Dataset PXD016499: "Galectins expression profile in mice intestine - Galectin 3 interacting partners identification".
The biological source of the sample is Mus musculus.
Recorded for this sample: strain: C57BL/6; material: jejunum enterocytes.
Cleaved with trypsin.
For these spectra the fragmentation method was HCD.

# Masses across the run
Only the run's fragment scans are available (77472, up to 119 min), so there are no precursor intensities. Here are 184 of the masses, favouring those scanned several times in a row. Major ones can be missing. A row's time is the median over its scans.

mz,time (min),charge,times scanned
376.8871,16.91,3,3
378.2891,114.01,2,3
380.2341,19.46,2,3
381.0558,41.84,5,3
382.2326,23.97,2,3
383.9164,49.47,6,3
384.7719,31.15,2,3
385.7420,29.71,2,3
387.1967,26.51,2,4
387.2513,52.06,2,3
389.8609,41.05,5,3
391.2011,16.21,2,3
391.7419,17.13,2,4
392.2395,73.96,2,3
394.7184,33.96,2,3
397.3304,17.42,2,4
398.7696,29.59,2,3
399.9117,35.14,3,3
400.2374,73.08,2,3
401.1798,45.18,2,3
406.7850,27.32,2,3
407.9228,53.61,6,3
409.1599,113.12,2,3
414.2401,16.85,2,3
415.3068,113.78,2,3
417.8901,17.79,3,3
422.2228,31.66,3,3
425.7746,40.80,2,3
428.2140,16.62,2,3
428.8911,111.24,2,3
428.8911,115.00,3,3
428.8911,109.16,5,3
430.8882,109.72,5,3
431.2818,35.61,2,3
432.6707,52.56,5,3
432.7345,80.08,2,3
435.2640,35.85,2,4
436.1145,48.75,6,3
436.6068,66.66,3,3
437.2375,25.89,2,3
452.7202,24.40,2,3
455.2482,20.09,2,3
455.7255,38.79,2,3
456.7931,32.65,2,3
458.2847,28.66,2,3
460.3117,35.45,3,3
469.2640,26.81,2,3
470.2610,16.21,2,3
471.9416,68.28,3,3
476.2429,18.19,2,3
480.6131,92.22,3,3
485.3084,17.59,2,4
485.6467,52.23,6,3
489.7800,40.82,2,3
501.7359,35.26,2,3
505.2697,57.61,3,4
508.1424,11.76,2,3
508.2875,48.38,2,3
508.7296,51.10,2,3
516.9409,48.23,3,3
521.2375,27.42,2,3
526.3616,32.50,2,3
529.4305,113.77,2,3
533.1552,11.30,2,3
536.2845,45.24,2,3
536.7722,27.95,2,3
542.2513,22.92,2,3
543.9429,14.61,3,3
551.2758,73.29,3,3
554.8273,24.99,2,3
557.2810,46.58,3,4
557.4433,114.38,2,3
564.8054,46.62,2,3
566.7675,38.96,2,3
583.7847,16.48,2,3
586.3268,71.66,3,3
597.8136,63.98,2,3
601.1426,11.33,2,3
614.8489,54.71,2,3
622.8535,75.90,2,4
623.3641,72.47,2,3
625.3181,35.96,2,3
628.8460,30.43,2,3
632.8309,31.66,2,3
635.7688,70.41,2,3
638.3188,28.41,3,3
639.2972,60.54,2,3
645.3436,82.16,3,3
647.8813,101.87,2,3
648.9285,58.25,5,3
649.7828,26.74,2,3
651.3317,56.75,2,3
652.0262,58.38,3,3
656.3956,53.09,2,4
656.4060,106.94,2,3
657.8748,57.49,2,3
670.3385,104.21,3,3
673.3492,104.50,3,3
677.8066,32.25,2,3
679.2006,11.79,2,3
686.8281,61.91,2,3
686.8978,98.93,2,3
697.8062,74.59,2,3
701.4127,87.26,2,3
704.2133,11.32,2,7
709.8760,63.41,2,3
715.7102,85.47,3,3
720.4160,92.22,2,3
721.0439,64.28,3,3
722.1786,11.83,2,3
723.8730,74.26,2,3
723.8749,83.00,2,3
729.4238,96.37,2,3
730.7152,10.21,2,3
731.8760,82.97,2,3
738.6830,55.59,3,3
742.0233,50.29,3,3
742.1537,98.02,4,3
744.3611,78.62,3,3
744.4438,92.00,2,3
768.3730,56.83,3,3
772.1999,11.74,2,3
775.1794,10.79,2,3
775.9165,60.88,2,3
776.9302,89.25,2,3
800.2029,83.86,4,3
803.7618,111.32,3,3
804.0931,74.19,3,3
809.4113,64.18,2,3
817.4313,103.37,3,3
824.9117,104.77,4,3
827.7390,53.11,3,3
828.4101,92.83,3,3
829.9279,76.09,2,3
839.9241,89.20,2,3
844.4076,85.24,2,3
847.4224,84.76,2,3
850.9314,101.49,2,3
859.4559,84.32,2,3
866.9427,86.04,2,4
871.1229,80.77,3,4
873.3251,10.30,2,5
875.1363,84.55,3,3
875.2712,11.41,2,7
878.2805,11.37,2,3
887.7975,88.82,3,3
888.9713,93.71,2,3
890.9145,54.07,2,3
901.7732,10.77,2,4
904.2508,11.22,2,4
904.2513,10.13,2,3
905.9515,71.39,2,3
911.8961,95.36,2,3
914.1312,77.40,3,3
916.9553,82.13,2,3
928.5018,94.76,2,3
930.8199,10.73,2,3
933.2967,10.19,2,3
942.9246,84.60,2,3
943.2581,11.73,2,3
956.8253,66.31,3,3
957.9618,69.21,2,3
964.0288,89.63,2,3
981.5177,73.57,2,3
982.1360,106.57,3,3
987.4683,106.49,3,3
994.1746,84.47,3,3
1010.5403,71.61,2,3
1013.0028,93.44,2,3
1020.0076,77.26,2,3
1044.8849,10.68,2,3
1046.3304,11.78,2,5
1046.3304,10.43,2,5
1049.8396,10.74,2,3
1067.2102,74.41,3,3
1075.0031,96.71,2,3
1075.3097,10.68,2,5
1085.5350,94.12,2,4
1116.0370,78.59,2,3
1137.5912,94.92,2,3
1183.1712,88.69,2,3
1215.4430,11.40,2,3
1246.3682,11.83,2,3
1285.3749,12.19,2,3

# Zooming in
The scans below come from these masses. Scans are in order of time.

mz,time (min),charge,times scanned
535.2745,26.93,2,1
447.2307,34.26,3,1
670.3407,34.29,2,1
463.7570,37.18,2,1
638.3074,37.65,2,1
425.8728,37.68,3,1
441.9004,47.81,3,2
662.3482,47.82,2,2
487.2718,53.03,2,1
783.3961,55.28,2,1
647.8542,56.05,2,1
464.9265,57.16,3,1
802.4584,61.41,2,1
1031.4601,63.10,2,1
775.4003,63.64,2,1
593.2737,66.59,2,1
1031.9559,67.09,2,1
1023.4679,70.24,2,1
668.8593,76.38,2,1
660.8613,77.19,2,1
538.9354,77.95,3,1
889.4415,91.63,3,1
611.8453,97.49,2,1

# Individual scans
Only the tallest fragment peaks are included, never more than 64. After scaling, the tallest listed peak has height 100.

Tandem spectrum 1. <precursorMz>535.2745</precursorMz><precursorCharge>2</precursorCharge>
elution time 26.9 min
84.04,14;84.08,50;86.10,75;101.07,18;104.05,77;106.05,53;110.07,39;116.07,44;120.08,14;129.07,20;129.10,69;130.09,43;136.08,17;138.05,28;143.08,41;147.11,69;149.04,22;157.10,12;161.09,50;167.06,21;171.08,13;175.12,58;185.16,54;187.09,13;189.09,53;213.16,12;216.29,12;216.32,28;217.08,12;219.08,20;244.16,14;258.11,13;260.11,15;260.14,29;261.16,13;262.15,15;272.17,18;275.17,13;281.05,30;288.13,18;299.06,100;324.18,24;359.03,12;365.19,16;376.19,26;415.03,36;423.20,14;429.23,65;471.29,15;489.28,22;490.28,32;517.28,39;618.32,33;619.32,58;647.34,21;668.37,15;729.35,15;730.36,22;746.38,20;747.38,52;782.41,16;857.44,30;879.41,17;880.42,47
Best hit: TWNHDVAVK
How sure: 90%
Fragment annotation:
mz,ion
147.11,y1
668.37,y6
782.41,y7
288.13,b2
129.10,y1-H2O
130.09,y1-NH3
260.14,a2
84.08,imm. K-NH3
110.07,imm. H

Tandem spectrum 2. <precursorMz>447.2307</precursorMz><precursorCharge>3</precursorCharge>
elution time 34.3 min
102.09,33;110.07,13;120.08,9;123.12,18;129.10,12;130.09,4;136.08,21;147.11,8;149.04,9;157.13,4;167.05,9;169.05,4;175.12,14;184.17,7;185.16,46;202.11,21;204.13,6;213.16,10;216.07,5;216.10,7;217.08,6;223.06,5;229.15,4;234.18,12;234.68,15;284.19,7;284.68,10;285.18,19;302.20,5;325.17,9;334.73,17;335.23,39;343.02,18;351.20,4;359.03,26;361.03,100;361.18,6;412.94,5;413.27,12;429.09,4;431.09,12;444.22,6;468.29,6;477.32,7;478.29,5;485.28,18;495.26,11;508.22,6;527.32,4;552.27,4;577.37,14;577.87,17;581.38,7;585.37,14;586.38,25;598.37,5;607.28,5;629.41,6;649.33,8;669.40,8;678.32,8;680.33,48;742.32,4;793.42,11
Best hit: TRNLLAYM(+15.99)GER
How sure: 90%
Fragment annotation:
mz,ion
175.12,y1
361.18,y3
508.22,y4
742.32,y6
485.28,b4
598.37,b5
669.40,b6
444.22,y4-CH4SO
607.28,y5-CH4SO
678.32,y6-CH4SO
136.08,imm. Y

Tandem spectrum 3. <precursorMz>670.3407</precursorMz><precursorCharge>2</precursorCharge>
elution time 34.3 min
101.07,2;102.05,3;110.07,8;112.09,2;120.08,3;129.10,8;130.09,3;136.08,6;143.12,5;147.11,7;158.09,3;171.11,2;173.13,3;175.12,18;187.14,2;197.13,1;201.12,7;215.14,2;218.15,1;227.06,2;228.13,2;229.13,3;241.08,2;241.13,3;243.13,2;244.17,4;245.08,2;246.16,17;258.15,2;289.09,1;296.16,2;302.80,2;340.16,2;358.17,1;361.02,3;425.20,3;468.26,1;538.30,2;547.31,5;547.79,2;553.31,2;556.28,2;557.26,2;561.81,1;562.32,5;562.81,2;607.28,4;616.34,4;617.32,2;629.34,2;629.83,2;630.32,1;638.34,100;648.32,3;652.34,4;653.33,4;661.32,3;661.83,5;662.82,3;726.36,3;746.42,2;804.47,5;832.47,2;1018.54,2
Best hit: TRNLLAYM(+15.99)GER
How sure: 90%
Fragment annotation:
mz,ion
175.12,y1
258.15,b2
832.47,b7
158.09,y1-NH3
241.13,b2-NH3
468.26,b4-NH3
804.47,a7
638.34,precursor-CH4SO²⁺
661.83,precursor-NH3²⁺
102.05,imm. E
112.09,imm. R-NH3
136.08,imm. Y

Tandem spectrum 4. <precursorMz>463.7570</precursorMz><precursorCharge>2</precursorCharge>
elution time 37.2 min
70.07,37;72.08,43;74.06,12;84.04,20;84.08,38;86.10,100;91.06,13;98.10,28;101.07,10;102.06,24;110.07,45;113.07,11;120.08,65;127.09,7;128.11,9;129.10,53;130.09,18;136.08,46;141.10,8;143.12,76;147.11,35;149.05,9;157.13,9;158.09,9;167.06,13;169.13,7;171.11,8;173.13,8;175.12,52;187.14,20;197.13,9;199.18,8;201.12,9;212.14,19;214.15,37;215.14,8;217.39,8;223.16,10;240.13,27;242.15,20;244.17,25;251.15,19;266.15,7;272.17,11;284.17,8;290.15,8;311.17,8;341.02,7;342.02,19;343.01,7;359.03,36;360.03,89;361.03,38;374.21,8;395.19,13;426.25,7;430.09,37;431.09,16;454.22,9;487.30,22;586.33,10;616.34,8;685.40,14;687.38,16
Best hit: (+26.02)-VNAELQAR
How sure: 70%
Fragment annotation:
mz,ion
175.12,y1
374.21,y3
487.30,y4
616.34,y5
687.38,y6
240.13,b2
311.17,b3
158.09,y1-NH3
98.10,a1
212.14,a2
72.08,imm. V
84.04,imm. E-H2O
86.10,imm. L/I
101.07,imm. Q
102.06,imm. E

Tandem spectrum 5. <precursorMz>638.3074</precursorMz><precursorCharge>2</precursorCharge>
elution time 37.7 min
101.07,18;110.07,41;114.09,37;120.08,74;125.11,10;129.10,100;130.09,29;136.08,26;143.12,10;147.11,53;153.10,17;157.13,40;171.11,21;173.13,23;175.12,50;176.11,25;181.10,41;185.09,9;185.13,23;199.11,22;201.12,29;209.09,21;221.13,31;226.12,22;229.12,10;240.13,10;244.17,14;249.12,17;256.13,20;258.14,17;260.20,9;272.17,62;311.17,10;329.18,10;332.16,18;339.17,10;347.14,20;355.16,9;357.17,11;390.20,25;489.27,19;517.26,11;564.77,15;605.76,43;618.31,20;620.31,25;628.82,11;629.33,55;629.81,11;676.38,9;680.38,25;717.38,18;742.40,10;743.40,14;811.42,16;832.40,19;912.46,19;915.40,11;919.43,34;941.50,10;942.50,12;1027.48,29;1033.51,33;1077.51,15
Best hit: FTDTMTFKER
How sure: 99%
Fragment annotation:
mz,ion
175.12,y1
680.38,y5
811.42,y6
912.46,y7
1027.48,y8
564.77,y9²⁺
249.12,b2
221.13,a2
120.08,imm. F

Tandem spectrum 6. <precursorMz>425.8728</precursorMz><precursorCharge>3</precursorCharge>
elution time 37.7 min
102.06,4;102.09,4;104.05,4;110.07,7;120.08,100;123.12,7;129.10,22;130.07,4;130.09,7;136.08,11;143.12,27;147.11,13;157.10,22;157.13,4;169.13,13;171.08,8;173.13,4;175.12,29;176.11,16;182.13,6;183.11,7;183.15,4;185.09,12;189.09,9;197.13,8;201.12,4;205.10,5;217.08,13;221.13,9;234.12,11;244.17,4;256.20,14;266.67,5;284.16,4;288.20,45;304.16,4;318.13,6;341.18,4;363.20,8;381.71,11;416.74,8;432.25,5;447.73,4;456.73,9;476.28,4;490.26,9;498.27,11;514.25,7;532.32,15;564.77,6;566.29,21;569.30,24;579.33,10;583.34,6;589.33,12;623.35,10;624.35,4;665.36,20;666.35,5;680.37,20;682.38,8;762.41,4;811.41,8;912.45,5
Same neutral mass as scan 5, in a different charge state and at about the same time. The peaks in common include that scan's y1, y5, y6, y7 and y9²⁺.
Best hit: FTDTMTFKER
How sure: 99%
Fragment annotation:
mz,ion
175.12,y1
304.16,y2
432.25,y3
579.33,y4
680.37,y5
811.41,y6
912.45,y7
456.73,y7²⁺
514.25,y8²⁺
564.77,y9²⁺
447.73,y7-H2O²⁺
221.13,a2
318.13,internal TDT
102.06,imm. E
104.05,imm. M
120.08,imm. F
Looks chimeric with: SPVYDIR [z=2] - b2 185.09, b3 284.16, y2 288.20, y4 566.29, y5 665.36, y6 762.41

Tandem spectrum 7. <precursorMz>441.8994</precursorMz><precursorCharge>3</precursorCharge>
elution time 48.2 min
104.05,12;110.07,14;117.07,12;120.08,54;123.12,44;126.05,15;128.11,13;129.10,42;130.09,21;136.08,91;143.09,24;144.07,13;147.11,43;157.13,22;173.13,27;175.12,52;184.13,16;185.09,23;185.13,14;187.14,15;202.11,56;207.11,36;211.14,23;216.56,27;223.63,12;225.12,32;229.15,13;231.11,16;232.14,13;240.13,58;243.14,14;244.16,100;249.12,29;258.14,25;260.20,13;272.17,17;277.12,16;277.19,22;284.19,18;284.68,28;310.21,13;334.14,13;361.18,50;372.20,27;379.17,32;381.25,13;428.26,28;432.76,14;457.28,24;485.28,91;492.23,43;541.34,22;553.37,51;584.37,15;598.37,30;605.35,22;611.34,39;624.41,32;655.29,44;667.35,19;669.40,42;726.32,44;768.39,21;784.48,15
Against scan 2, this peptide measures about 15.99 Da lighter. Shared peaks include that scan's b4, b5, b6, y1 and y3. Shifted by that mass: that scan's y4 to 492.23, y6 to 726.32.
Best hit: TRNLLAYMGER
How sure: 99%
Fragment annotation:
mz,ion
175.12,y1
361.18,y3
492.23,y4
655.29,y5
726.32,y6
372.20,b3
485.28,b4
598.37,b5
669.40,b6
457.28,a4
104.05,imm. M
136.08,imm. Y

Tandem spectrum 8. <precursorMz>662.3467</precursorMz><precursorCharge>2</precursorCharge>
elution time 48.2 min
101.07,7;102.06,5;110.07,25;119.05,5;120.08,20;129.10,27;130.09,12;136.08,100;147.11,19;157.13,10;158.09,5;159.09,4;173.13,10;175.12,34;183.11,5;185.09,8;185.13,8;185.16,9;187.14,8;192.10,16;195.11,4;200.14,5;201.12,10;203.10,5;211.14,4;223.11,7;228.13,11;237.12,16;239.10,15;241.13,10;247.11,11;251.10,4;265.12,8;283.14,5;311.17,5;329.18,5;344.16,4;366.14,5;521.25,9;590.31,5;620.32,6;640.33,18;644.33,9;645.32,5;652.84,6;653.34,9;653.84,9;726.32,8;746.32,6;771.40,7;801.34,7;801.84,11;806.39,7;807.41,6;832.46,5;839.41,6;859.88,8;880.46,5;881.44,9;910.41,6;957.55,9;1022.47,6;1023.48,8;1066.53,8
Best hit: TRNLLAYMGER
How sure: 99%
Fragment annotation:
mz,ion
175.12,y1
726.32,y6
839.41,y7
1066.53,y9
832.46,b7
158.09,y1-NH3
344.16,y3-NH3
241.13,b2-NH3
653.34,precursor-H2O²⁺
653.84,precursor-NH3²⁺
102.06,imm. E
136.08,imm. Y

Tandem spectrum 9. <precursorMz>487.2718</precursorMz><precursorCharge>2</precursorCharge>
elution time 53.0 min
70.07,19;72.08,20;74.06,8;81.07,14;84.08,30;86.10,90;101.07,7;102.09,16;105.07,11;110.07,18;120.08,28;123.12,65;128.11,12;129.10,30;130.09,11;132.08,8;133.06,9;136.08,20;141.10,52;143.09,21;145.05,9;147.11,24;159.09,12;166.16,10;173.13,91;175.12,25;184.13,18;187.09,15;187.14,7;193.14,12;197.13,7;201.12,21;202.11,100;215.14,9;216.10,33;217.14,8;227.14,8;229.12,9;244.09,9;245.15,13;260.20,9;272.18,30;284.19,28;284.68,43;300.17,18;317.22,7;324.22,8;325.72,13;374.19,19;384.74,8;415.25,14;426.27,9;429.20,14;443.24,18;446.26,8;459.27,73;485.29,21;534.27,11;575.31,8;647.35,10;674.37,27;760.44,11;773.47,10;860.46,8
Best hit: LWVEEAVK
How sure: 99%
Fragment annotation:
mz,ion
147.11,y1
317.22,y3
446.26,y4
575.31,y5
674.37,y6
860.46,y7
300.17,b2
129.10,y1-H2O
130.09,y1-NH3
272.18,a2
72.08,imm. V
84.08,imm. K-NH3
86.10,imm. L/I
159.09,imm. W

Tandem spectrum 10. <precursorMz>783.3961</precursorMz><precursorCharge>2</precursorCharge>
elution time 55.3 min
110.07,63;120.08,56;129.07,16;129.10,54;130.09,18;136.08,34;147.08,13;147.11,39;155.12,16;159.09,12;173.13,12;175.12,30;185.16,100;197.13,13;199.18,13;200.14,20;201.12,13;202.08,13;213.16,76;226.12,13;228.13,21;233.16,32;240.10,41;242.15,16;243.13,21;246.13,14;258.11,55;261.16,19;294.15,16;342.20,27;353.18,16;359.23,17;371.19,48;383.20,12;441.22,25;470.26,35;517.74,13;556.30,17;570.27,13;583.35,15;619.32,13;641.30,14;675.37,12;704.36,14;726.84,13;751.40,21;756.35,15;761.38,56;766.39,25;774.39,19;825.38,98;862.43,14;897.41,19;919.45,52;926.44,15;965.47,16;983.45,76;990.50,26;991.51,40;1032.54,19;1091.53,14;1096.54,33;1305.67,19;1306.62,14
Best hit: VIEQLGTPSAEFM(+15.99)K
How sure: 99%
Fragment annotation:
mz,ion
147.11,y1
294.15,y2
441.22,y3
570.27,y4
641.30,y5
825.38,y7
926.44,y8
983.45,y9
1096.54,y10
213.16,b2
342.20,b3
470.26,b4
583.35,b5
129.10,y1-H2O
130.09,y1-NH3
761.38,y7-CH4SO
862.43,y8-CH4SO
919.45,y9-CH4SO
1032.54,y10-CH4SO
185.16,a2
751.40,precursor-CH4SO²⁺
774.39,precursor-H2O²⁺
353.18,internal IEQ-H2O
371.19,internal IEQ
120.08,imm. F

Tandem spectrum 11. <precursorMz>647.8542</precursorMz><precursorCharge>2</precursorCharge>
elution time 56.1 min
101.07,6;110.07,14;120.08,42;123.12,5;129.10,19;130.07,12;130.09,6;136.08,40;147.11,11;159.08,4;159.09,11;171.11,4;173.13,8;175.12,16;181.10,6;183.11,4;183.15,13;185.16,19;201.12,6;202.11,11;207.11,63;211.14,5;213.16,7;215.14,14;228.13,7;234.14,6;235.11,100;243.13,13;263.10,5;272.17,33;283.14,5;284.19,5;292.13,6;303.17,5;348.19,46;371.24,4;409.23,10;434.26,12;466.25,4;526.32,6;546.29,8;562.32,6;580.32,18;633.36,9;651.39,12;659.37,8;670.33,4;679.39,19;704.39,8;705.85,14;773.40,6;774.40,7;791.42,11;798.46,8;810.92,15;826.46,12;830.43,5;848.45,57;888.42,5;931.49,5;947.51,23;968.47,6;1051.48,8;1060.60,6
Best hit: SFLVGSAAQSLSK
How sure: 99%
Fragment annotation:
mz,ion
147.11,y1
234.14,y2
434.26,y4
562.32,y5
633.36,y6
704.39,y7
791.42,y8
848.45,y9
947.51,y10
1060.60,y11
235.11,b2
348.19,b3
129.10,y1-H2O
130.09,y1-NH3
774.40,y8-NH3
830.43,y9-H2O
207.11,a2
159.08,internal SA
173.13,internal SL-CO
183.11,internal SL-H2O
185.16,internal LV-CO
201.12,internal SL
213.16,internal LV
101.07,imm. Q
120.08,imm. F
Looks chimeric with: IEYDC(+57.02)ELVPR [z=2] - y1 175.12, b2 243.13, y2 272.17, y3 371.24, y6 773.40, y7 888.42, y8 1051.48

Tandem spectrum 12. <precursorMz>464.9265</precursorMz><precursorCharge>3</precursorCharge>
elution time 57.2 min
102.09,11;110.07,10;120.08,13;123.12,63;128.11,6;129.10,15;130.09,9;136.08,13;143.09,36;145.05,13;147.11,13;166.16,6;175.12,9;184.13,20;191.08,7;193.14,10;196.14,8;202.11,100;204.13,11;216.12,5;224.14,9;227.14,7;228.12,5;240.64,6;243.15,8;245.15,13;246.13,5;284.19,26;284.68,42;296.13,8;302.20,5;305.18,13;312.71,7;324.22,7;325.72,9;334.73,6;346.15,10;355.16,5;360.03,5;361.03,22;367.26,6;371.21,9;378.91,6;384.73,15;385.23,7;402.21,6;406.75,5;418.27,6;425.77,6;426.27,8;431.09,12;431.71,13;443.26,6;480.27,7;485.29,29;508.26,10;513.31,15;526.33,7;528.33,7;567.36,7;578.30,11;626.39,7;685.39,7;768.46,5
Best hit: KQC(+57.02)TRVTTLTGK
How sure: 70%
Fragment annotation:
mz,ion
147.11,y1
204.13,y2
305.18,y3
418.27,y4
129.10,y1-H2O
130.09,y1-NH3
480.27,y9-NH3²⁺
120.08,b2-H2O²⁺

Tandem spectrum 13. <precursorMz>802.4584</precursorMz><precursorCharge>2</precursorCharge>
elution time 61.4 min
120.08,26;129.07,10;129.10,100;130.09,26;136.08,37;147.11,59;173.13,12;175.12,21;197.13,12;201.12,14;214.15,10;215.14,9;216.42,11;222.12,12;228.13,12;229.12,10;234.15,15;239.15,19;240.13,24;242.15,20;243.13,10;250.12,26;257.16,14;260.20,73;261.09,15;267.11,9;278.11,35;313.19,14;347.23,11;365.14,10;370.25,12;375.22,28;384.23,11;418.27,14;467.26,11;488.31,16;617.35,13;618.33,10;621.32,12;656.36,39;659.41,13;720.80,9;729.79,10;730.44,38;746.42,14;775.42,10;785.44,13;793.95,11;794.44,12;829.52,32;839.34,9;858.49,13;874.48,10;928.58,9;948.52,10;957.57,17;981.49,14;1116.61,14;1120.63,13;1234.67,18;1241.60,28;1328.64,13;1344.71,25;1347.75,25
Best hit: KQLNYVQLEIDIK
How sure: 99%
Fragment annotation:
mz,ion
147.11,y1
260.20,y2
375.22,y3
488.31,y4
617.35,y5
730.44,y6
858.49,y7
957.57,y8
1120.63,y9
1234.67,y10
1347.75,y11
257.16,b2
370.25,b3
746.42,b6
874.48,b7
1116.61,b9
1344.71,b11
129.10,y1-H2O
130.09,y1-NH3
239.15,b2-H2O
240.13,b2-NH3
467.26,b4-NH3
793.95,precursor-NH3²⁺
214.15,internal QL-CO
228.13,internal LN
242.15,internal QL
250.12,internal NY-CO
278.11,internal NY
136.08,imm. Y
Looks chimeric with: QQNSHGGFSSTQDTVVALQALSK [z=3] - y2 234.15, y3 347.23, y4 418.27, y6 659.41, y8 829.52, y9 928.58

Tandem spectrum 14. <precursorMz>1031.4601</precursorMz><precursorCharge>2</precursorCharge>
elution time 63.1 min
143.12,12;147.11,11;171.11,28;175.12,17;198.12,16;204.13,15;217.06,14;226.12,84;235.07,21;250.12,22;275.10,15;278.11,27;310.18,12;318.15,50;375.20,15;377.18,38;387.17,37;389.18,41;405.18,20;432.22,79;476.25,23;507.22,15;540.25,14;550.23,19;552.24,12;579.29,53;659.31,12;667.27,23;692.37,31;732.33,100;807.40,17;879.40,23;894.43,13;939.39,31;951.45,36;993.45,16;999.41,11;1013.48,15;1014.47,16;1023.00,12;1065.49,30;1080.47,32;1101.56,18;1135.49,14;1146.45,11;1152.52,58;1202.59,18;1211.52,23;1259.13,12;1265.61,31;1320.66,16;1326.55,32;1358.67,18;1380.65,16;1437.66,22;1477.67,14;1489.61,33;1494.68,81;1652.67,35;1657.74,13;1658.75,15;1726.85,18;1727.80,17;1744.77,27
Best hit: AVM(+15.99)SYGGDLSNGSDLFGGNGK
How sure: 99%
Fragment annotation:
mz,ion
147.11,y1
204.13,y2
375.20,y4
432.22,y5
579.29,y6
692.37,y7
807.40,y8
894.43,y9
951.45,y10
1065.49,y11
1152.52,y12
1265.61,y13
1380.65,y14
1437.66,y15
1494.68,y16
1657.74,y17
171.11,b2
318.15,b3
405.18,b4
1135.49,y12-NH3
1477.67,y16-NH3
387.17,b4-H2O
550.23,b5-H2O
143.12,a2
377.18,a4
217.06,internal M(+15.99)S-H2O
235.07,internal M(+15.99)S
278.11,internal YGG
1658.75,y17 iso1

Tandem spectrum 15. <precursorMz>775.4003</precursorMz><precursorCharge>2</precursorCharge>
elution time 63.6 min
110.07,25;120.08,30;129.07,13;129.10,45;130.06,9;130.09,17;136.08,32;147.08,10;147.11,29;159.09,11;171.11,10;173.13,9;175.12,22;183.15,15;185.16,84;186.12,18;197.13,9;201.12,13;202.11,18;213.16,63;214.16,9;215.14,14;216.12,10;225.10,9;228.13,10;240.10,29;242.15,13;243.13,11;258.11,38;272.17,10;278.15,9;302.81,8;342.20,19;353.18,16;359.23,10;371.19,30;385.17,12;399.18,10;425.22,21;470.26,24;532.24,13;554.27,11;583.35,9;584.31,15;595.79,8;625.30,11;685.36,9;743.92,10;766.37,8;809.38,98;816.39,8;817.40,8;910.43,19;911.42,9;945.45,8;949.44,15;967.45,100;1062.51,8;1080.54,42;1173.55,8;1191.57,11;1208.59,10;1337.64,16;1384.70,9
Compared with scan 10, the neutral mass is about 15.99 Da lighter. Shared peaks include scan 10's b2, b3, b4, b5 and y1. Shifted by that mass: that scan's y2 to 278.15, y3 to 425.22, y4 to 554.27, y5 to 625.30, y7 to 809.38.
Best hit: VIEQLGTPSAEFMK
How sure: 99%
Fragment annotation:
mz,ion
147.11,y1
278.15,y2
425.22,y3
554.27,y4
625.30,y5
809.38,y7
910.43,y8
967.45,y9
1080.54,y10
1208.59,y11
1337.64,y12
213.16,b2
342.20,b3
470.26,b4
583.35,b5
129.10,y1-H2O
130.09,y1-NH3
949.44,y9-H2O
1191.57,y11-NH3
595.79,y11-H2O²⁺
185.16,a2
171.11,internal LG
214.16,internal QL-CO
215.14,internal IE-CO
240.10,internal EQ-H2O
242.15,internal QL
243.13,internal IE
258.11,internal EQ
353.18,internal IEQ-H2O
371.19,internal IEQ
532.24,internal PSAEF
120.08,imm. F

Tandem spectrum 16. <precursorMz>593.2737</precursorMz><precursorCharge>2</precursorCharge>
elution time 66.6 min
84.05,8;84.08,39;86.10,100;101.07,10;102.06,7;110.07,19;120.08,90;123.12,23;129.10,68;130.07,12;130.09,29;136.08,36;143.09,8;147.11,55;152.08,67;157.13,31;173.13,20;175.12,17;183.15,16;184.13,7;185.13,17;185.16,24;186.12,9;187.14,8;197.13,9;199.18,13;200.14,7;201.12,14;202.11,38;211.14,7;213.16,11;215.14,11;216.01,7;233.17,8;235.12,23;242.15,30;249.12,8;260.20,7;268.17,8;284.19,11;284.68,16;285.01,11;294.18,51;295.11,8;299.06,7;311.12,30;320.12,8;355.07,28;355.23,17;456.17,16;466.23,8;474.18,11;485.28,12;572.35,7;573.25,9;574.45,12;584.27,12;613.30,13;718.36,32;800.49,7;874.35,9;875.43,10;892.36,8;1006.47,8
Best hit: (+42.01)-HMYVFGDFK
How sure: 85%
Fragment annotation:
mz,ion
147.11,y1
294.18,y2
466.23,y4
613.30,y5
875.43,y7
1006.47,y8
311.12,b2
474.18,b3
573.25,b4
892.36,b7
129.10,y1-H2O
130.09,y1-NH3
456.17,b3-H2O
874.35,b7-H2O
152.08,a1
584.27,precursor-H2O²⁺
320.12,internal FGD
84.08,imm. K-NH3
110.07,imm. H
120.08,imm. F
136.08,imm. Y

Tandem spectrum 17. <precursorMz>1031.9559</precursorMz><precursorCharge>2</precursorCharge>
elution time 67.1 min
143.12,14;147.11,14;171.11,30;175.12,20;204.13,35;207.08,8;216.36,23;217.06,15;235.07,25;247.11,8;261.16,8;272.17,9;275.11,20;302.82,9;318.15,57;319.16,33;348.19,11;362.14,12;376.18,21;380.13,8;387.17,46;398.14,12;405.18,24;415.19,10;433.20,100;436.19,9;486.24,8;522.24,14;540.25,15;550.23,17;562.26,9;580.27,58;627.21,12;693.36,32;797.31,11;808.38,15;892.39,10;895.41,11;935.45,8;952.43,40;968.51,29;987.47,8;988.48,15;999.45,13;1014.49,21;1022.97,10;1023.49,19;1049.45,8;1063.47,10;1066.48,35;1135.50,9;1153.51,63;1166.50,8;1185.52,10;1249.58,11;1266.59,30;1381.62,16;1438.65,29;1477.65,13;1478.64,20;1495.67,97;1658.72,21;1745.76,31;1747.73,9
Compared with scan 14, the neutral mass is about 0.99 Da heavier. Recurring here: scan 14's b2, b3, b4, y1 and y2. Moved by the same mass: that scan's y4 to 376.18, y5 to 433.20, y6 to 580.27, y7 to 693.36, y8 to 808.38.
Best hit: AVM(+15.99)SYGGDLSNGSDLFGGN(+0.98)GK
How sure: 99%
Fragment annotation:
mz,ion
147.11,y1
204.13,y2
319.16,y3
376.18,y4
433.20,y5
580.27,y6
693.36,y7
808.38,y8
895.41,y9
952.43,y10
1066.48,y11
1153.51,y12
1266.59,y13
1381.62,y14
1438.65,y15
1495.67,y16
1658.72,y17
1745.76,y18
171.11,b2
318.15,b3
405.18,b4
797.31,b8
1049.45,y11-NH3
1135.50,y12-H2O
1249.58,y13-NH3
1477.65,y16-H2O
1478.64,y16-NH3
387.17,b4-H2O
550.23,b5-H2O
892.39,b9-H2O
143.12,a2
207.08,internal M(+15.99)S-CO
217.06,internal M(+15.99)S-H2O
235.07,internal M(+15.99)S
247.11,internal VM(+15.99)
380.13,internal M(+15.99)SY-H2O
398.14,internal M(+15.99)SY

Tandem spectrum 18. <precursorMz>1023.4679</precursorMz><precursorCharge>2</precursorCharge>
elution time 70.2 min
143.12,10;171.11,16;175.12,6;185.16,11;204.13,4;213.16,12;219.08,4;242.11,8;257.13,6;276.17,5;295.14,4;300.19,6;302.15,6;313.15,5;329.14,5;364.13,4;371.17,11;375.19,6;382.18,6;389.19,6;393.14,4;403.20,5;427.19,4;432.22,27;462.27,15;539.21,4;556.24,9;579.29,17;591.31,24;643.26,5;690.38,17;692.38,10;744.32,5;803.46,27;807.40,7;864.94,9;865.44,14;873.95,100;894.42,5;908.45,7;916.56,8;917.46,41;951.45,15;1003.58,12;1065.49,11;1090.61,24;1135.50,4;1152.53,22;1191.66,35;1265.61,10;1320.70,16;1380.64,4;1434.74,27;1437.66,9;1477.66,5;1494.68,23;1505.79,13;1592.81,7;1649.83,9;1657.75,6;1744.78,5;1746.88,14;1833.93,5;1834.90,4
Against scan 14, this peptide measures about 15.98 Da lighter. The peaks in common include scan 14's y10, y11, y12, y13, y14, y15, y16 and y17. Shifted by that mass: that scan's b3 to 302.15, b4 to 389.19.
Best hit: AVMSYGGDLSNGSDLFGGNGK
How sure: 99%
Fragment annotation:
mz,ion
204.13,y2
375.19,y4
432.22,y5
579.29,y6
692.38,y7
807.40,y8
894.42,y9
951.45,y10
1065.49,y11
1152.53,y12
1265.61,y13
1380.64,y14
1437.66,y15
1494.68,y16
1657.75,y17
1744.78,y18
171.11,b2
302.15,b3
389.19,b4
1135.50,y12-NH3
1477.66,y16-NH3
371.17,b4-H2O
143.12,a2
393.14,internal YGGD

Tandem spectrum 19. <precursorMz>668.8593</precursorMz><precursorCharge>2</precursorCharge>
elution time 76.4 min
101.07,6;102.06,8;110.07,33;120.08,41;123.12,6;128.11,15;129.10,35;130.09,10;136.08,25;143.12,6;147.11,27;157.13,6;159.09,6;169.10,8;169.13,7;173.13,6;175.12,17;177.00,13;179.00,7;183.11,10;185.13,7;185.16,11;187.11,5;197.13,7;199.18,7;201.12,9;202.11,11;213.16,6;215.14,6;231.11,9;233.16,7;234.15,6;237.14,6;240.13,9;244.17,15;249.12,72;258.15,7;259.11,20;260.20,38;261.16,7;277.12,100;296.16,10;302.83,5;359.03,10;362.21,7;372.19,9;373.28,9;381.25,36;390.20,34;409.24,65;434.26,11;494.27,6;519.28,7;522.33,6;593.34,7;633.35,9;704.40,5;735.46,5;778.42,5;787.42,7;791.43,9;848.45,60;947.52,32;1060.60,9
Relative to scan 11, this peptide measures about 42.01 Da heavier. Recurring here: that scan's y2, y4, y6, y7, y8, y9, y10 and y11. Shifted by that mass: scan 11's b2 to 277.12, b3 to 390.20.
Best hit: (+42.01)-SFLVGSAAQSLSK
How sure: 70%
Fragment annotation:
mz,ion
147.11,y1
234.15,y2
434.26,y4
633.35,y6
704.40,y7
791.43,y8
848.45,y9
947.52,y10
1060.60,y11
277.12,b2
390.20,b3
129.10,y1-H2O
130.09,y1-NH3
259.11,b2-H2O
372.19,b3-H2O
102.06,a1
249.12,a2
362.21,a3
173.13,internal SL-CO
183.11,internal SL-H2O
185.16,internal LV-CO
201.12,internal SL
213.16,internal LV
233.16,internal FL-CO
261.16,internal FL
101.07,imm. Q
120.08,imm. F

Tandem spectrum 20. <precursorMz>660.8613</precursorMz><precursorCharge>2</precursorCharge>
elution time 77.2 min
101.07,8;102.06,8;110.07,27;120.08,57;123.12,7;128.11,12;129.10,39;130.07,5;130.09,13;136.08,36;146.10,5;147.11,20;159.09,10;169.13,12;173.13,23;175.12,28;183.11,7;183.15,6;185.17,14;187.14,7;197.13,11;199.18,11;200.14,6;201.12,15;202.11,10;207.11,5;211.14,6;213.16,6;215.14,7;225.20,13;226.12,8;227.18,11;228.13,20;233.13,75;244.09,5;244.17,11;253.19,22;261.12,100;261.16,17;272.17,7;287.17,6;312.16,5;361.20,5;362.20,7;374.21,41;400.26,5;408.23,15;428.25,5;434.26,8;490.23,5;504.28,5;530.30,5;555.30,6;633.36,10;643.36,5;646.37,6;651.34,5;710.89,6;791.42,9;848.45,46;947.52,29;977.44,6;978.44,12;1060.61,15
Compared with scan 11, this peptide measures about 26.01 Da heavier. Recurring here: that scan's y1, y6, y8, y9, y10 and y11. Moved by the same mass: that scan's b2 to 261.12, b3 to 374.21.
Best hit: (+26.02)-SFLVGSAAQSLSK
How sure: 80%
Fragment annotation:
mz,ion
147.11,y1
633.36,y6
791.42,y8
848.45,y9
947.52,y10
1060.61,y11
261.12,b2
374.21,b3
530.30,b5
129.10,y1-H2O
130.09,y1-NH3
233.13,a2
173.13,internal SL-CO
183.11,internal SL-H2O
185.17,internal LV-CO
201.12,internal SL
213.16,internal LV
101.07,imm. Q
120.08,imm. F

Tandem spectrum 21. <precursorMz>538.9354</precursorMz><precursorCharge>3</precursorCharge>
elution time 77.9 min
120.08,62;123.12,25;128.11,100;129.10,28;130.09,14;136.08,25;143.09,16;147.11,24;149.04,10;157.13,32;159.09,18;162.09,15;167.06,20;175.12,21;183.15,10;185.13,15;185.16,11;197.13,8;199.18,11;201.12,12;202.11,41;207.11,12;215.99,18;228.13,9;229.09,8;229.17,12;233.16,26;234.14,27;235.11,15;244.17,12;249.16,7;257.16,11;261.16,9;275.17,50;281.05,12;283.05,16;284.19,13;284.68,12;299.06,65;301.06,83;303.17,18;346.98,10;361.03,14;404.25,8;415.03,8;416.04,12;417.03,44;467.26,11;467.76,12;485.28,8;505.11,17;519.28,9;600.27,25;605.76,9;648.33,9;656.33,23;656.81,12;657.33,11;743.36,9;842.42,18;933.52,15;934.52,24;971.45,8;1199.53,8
Best hit: (+42.01)-LFINNEWHDAVSK
How sure: 85%
Fragment annotation:
mz,ion
147.11,y1
234.14,y2
404.25,y4
519.28,y5
656.33,y6
842.42,y7
971.45,y8
1199.53,y10
600.27,y10²⁺
656.81,y11²⁺
303.17,b2
129.10,y1-H2O
130.09,y1-NH3
128.11,a1
275.17,a2
120.08,imm. F
159.09,imm. W

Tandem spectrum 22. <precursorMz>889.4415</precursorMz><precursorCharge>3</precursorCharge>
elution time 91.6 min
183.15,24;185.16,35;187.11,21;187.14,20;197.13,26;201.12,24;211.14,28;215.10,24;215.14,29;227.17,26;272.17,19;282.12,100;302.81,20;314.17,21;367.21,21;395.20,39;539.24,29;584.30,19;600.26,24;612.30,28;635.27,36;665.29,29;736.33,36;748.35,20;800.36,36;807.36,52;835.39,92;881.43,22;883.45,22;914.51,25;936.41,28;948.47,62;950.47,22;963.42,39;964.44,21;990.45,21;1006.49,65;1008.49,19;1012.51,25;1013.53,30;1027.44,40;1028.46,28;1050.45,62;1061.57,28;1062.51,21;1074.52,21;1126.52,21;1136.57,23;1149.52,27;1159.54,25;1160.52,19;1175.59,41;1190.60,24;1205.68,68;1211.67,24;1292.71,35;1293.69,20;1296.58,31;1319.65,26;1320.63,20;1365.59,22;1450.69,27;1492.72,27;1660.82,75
Best hit: GSHIPENTGIPLMEELISIYC(+57.02)HR
How sure: 99%
Fragment annotation:
mz,ion
635.27,y4
748.35,y5
835.39,y6
948.47,y7
1061.57,y8
1190.60,y9
1319.65,y10
1450.69,y11
1660.82,y13
1136.57,y19²⁺
282.12,b3
395.20,b4
1006.49,b10
367.21,a4
883.45,precursor-H2O³⁺
612.30,internal PENTGI

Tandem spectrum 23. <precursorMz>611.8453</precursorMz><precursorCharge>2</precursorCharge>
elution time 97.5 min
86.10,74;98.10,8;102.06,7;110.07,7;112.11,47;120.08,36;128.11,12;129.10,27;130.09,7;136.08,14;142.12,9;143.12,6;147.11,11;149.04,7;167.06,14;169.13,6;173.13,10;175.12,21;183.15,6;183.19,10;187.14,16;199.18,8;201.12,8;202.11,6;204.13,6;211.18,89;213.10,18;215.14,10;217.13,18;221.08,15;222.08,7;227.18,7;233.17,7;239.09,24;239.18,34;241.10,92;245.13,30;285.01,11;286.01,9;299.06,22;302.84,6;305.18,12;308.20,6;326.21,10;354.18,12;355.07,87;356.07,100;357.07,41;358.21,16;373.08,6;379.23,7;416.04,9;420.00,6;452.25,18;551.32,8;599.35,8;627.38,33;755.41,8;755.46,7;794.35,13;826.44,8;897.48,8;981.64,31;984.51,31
Best hit: (+26.02)-VLSAAGFVFTGK
How sure: 85%
Fragment annotation:
mz,ion
147.11,y1
204.13,y2
305.18,y3
452.25,y4
551.32,y5
755.41,y7
826.44,y8
897.48,y9
984.51,y10
239.18,b2
326.21,b3
129.10,y1-H2O
130.09,y1-NH3
308.20,b3-H2O
379.23,b4-H2O
98.10,a1
211.18,a2
86.10,imm. L/I
120.08,imm. F

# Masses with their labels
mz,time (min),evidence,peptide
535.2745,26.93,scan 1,TWNHDVAVK
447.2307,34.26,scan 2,TRNLLAYM(+15.99)GER
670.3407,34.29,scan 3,TRNLLAYM(+15.99)GER
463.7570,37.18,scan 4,(+26.02)-VNAELQAR (uncertain)
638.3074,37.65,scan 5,FTDTMTFKER
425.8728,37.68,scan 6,FTDTMTFKER
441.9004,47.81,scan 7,TRNLLAYMGER
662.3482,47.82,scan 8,TRNLLAYMGER
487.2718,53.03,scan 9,LWVEEAVK
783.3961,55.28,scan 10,VIEQLGTPSAEFM(+15.99)K
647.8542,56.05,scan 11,SFLVGSAAQSLSK
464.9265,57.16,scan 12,KQC(+57.02)TRVTTLTGK (uncertain)
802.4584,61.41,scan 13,KQLNYVQLEIDIK
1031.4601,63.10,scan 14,AVM(+15.99)SYGGDLSNGSDLFGGNGK
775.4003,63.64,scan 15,VIEQLGTPSAEFMK
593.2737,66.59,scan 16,(+42.01)-HMYVFGDFK
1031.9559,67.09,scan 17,AVM(+15.99)SYGGDLSNGSDLFGGN(+0.98)GK
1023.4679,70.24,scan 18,AVMSYGGDLSNGSDLFGGNGK
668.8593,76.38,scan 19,(+42.01)-SFLVGSAAQSLSK (uncertain)
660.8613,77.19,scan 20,(+26.02)-SFLVGSAAQSLSK (uncertain)
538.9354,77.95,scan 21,(+42.01)-LFINNEWHDAVSK
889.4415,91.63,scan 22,GSHIPENTGIPLMEELISIYC(+57.02)HR
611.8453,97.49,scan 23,(+26.02)-VLSAAGFVFTGK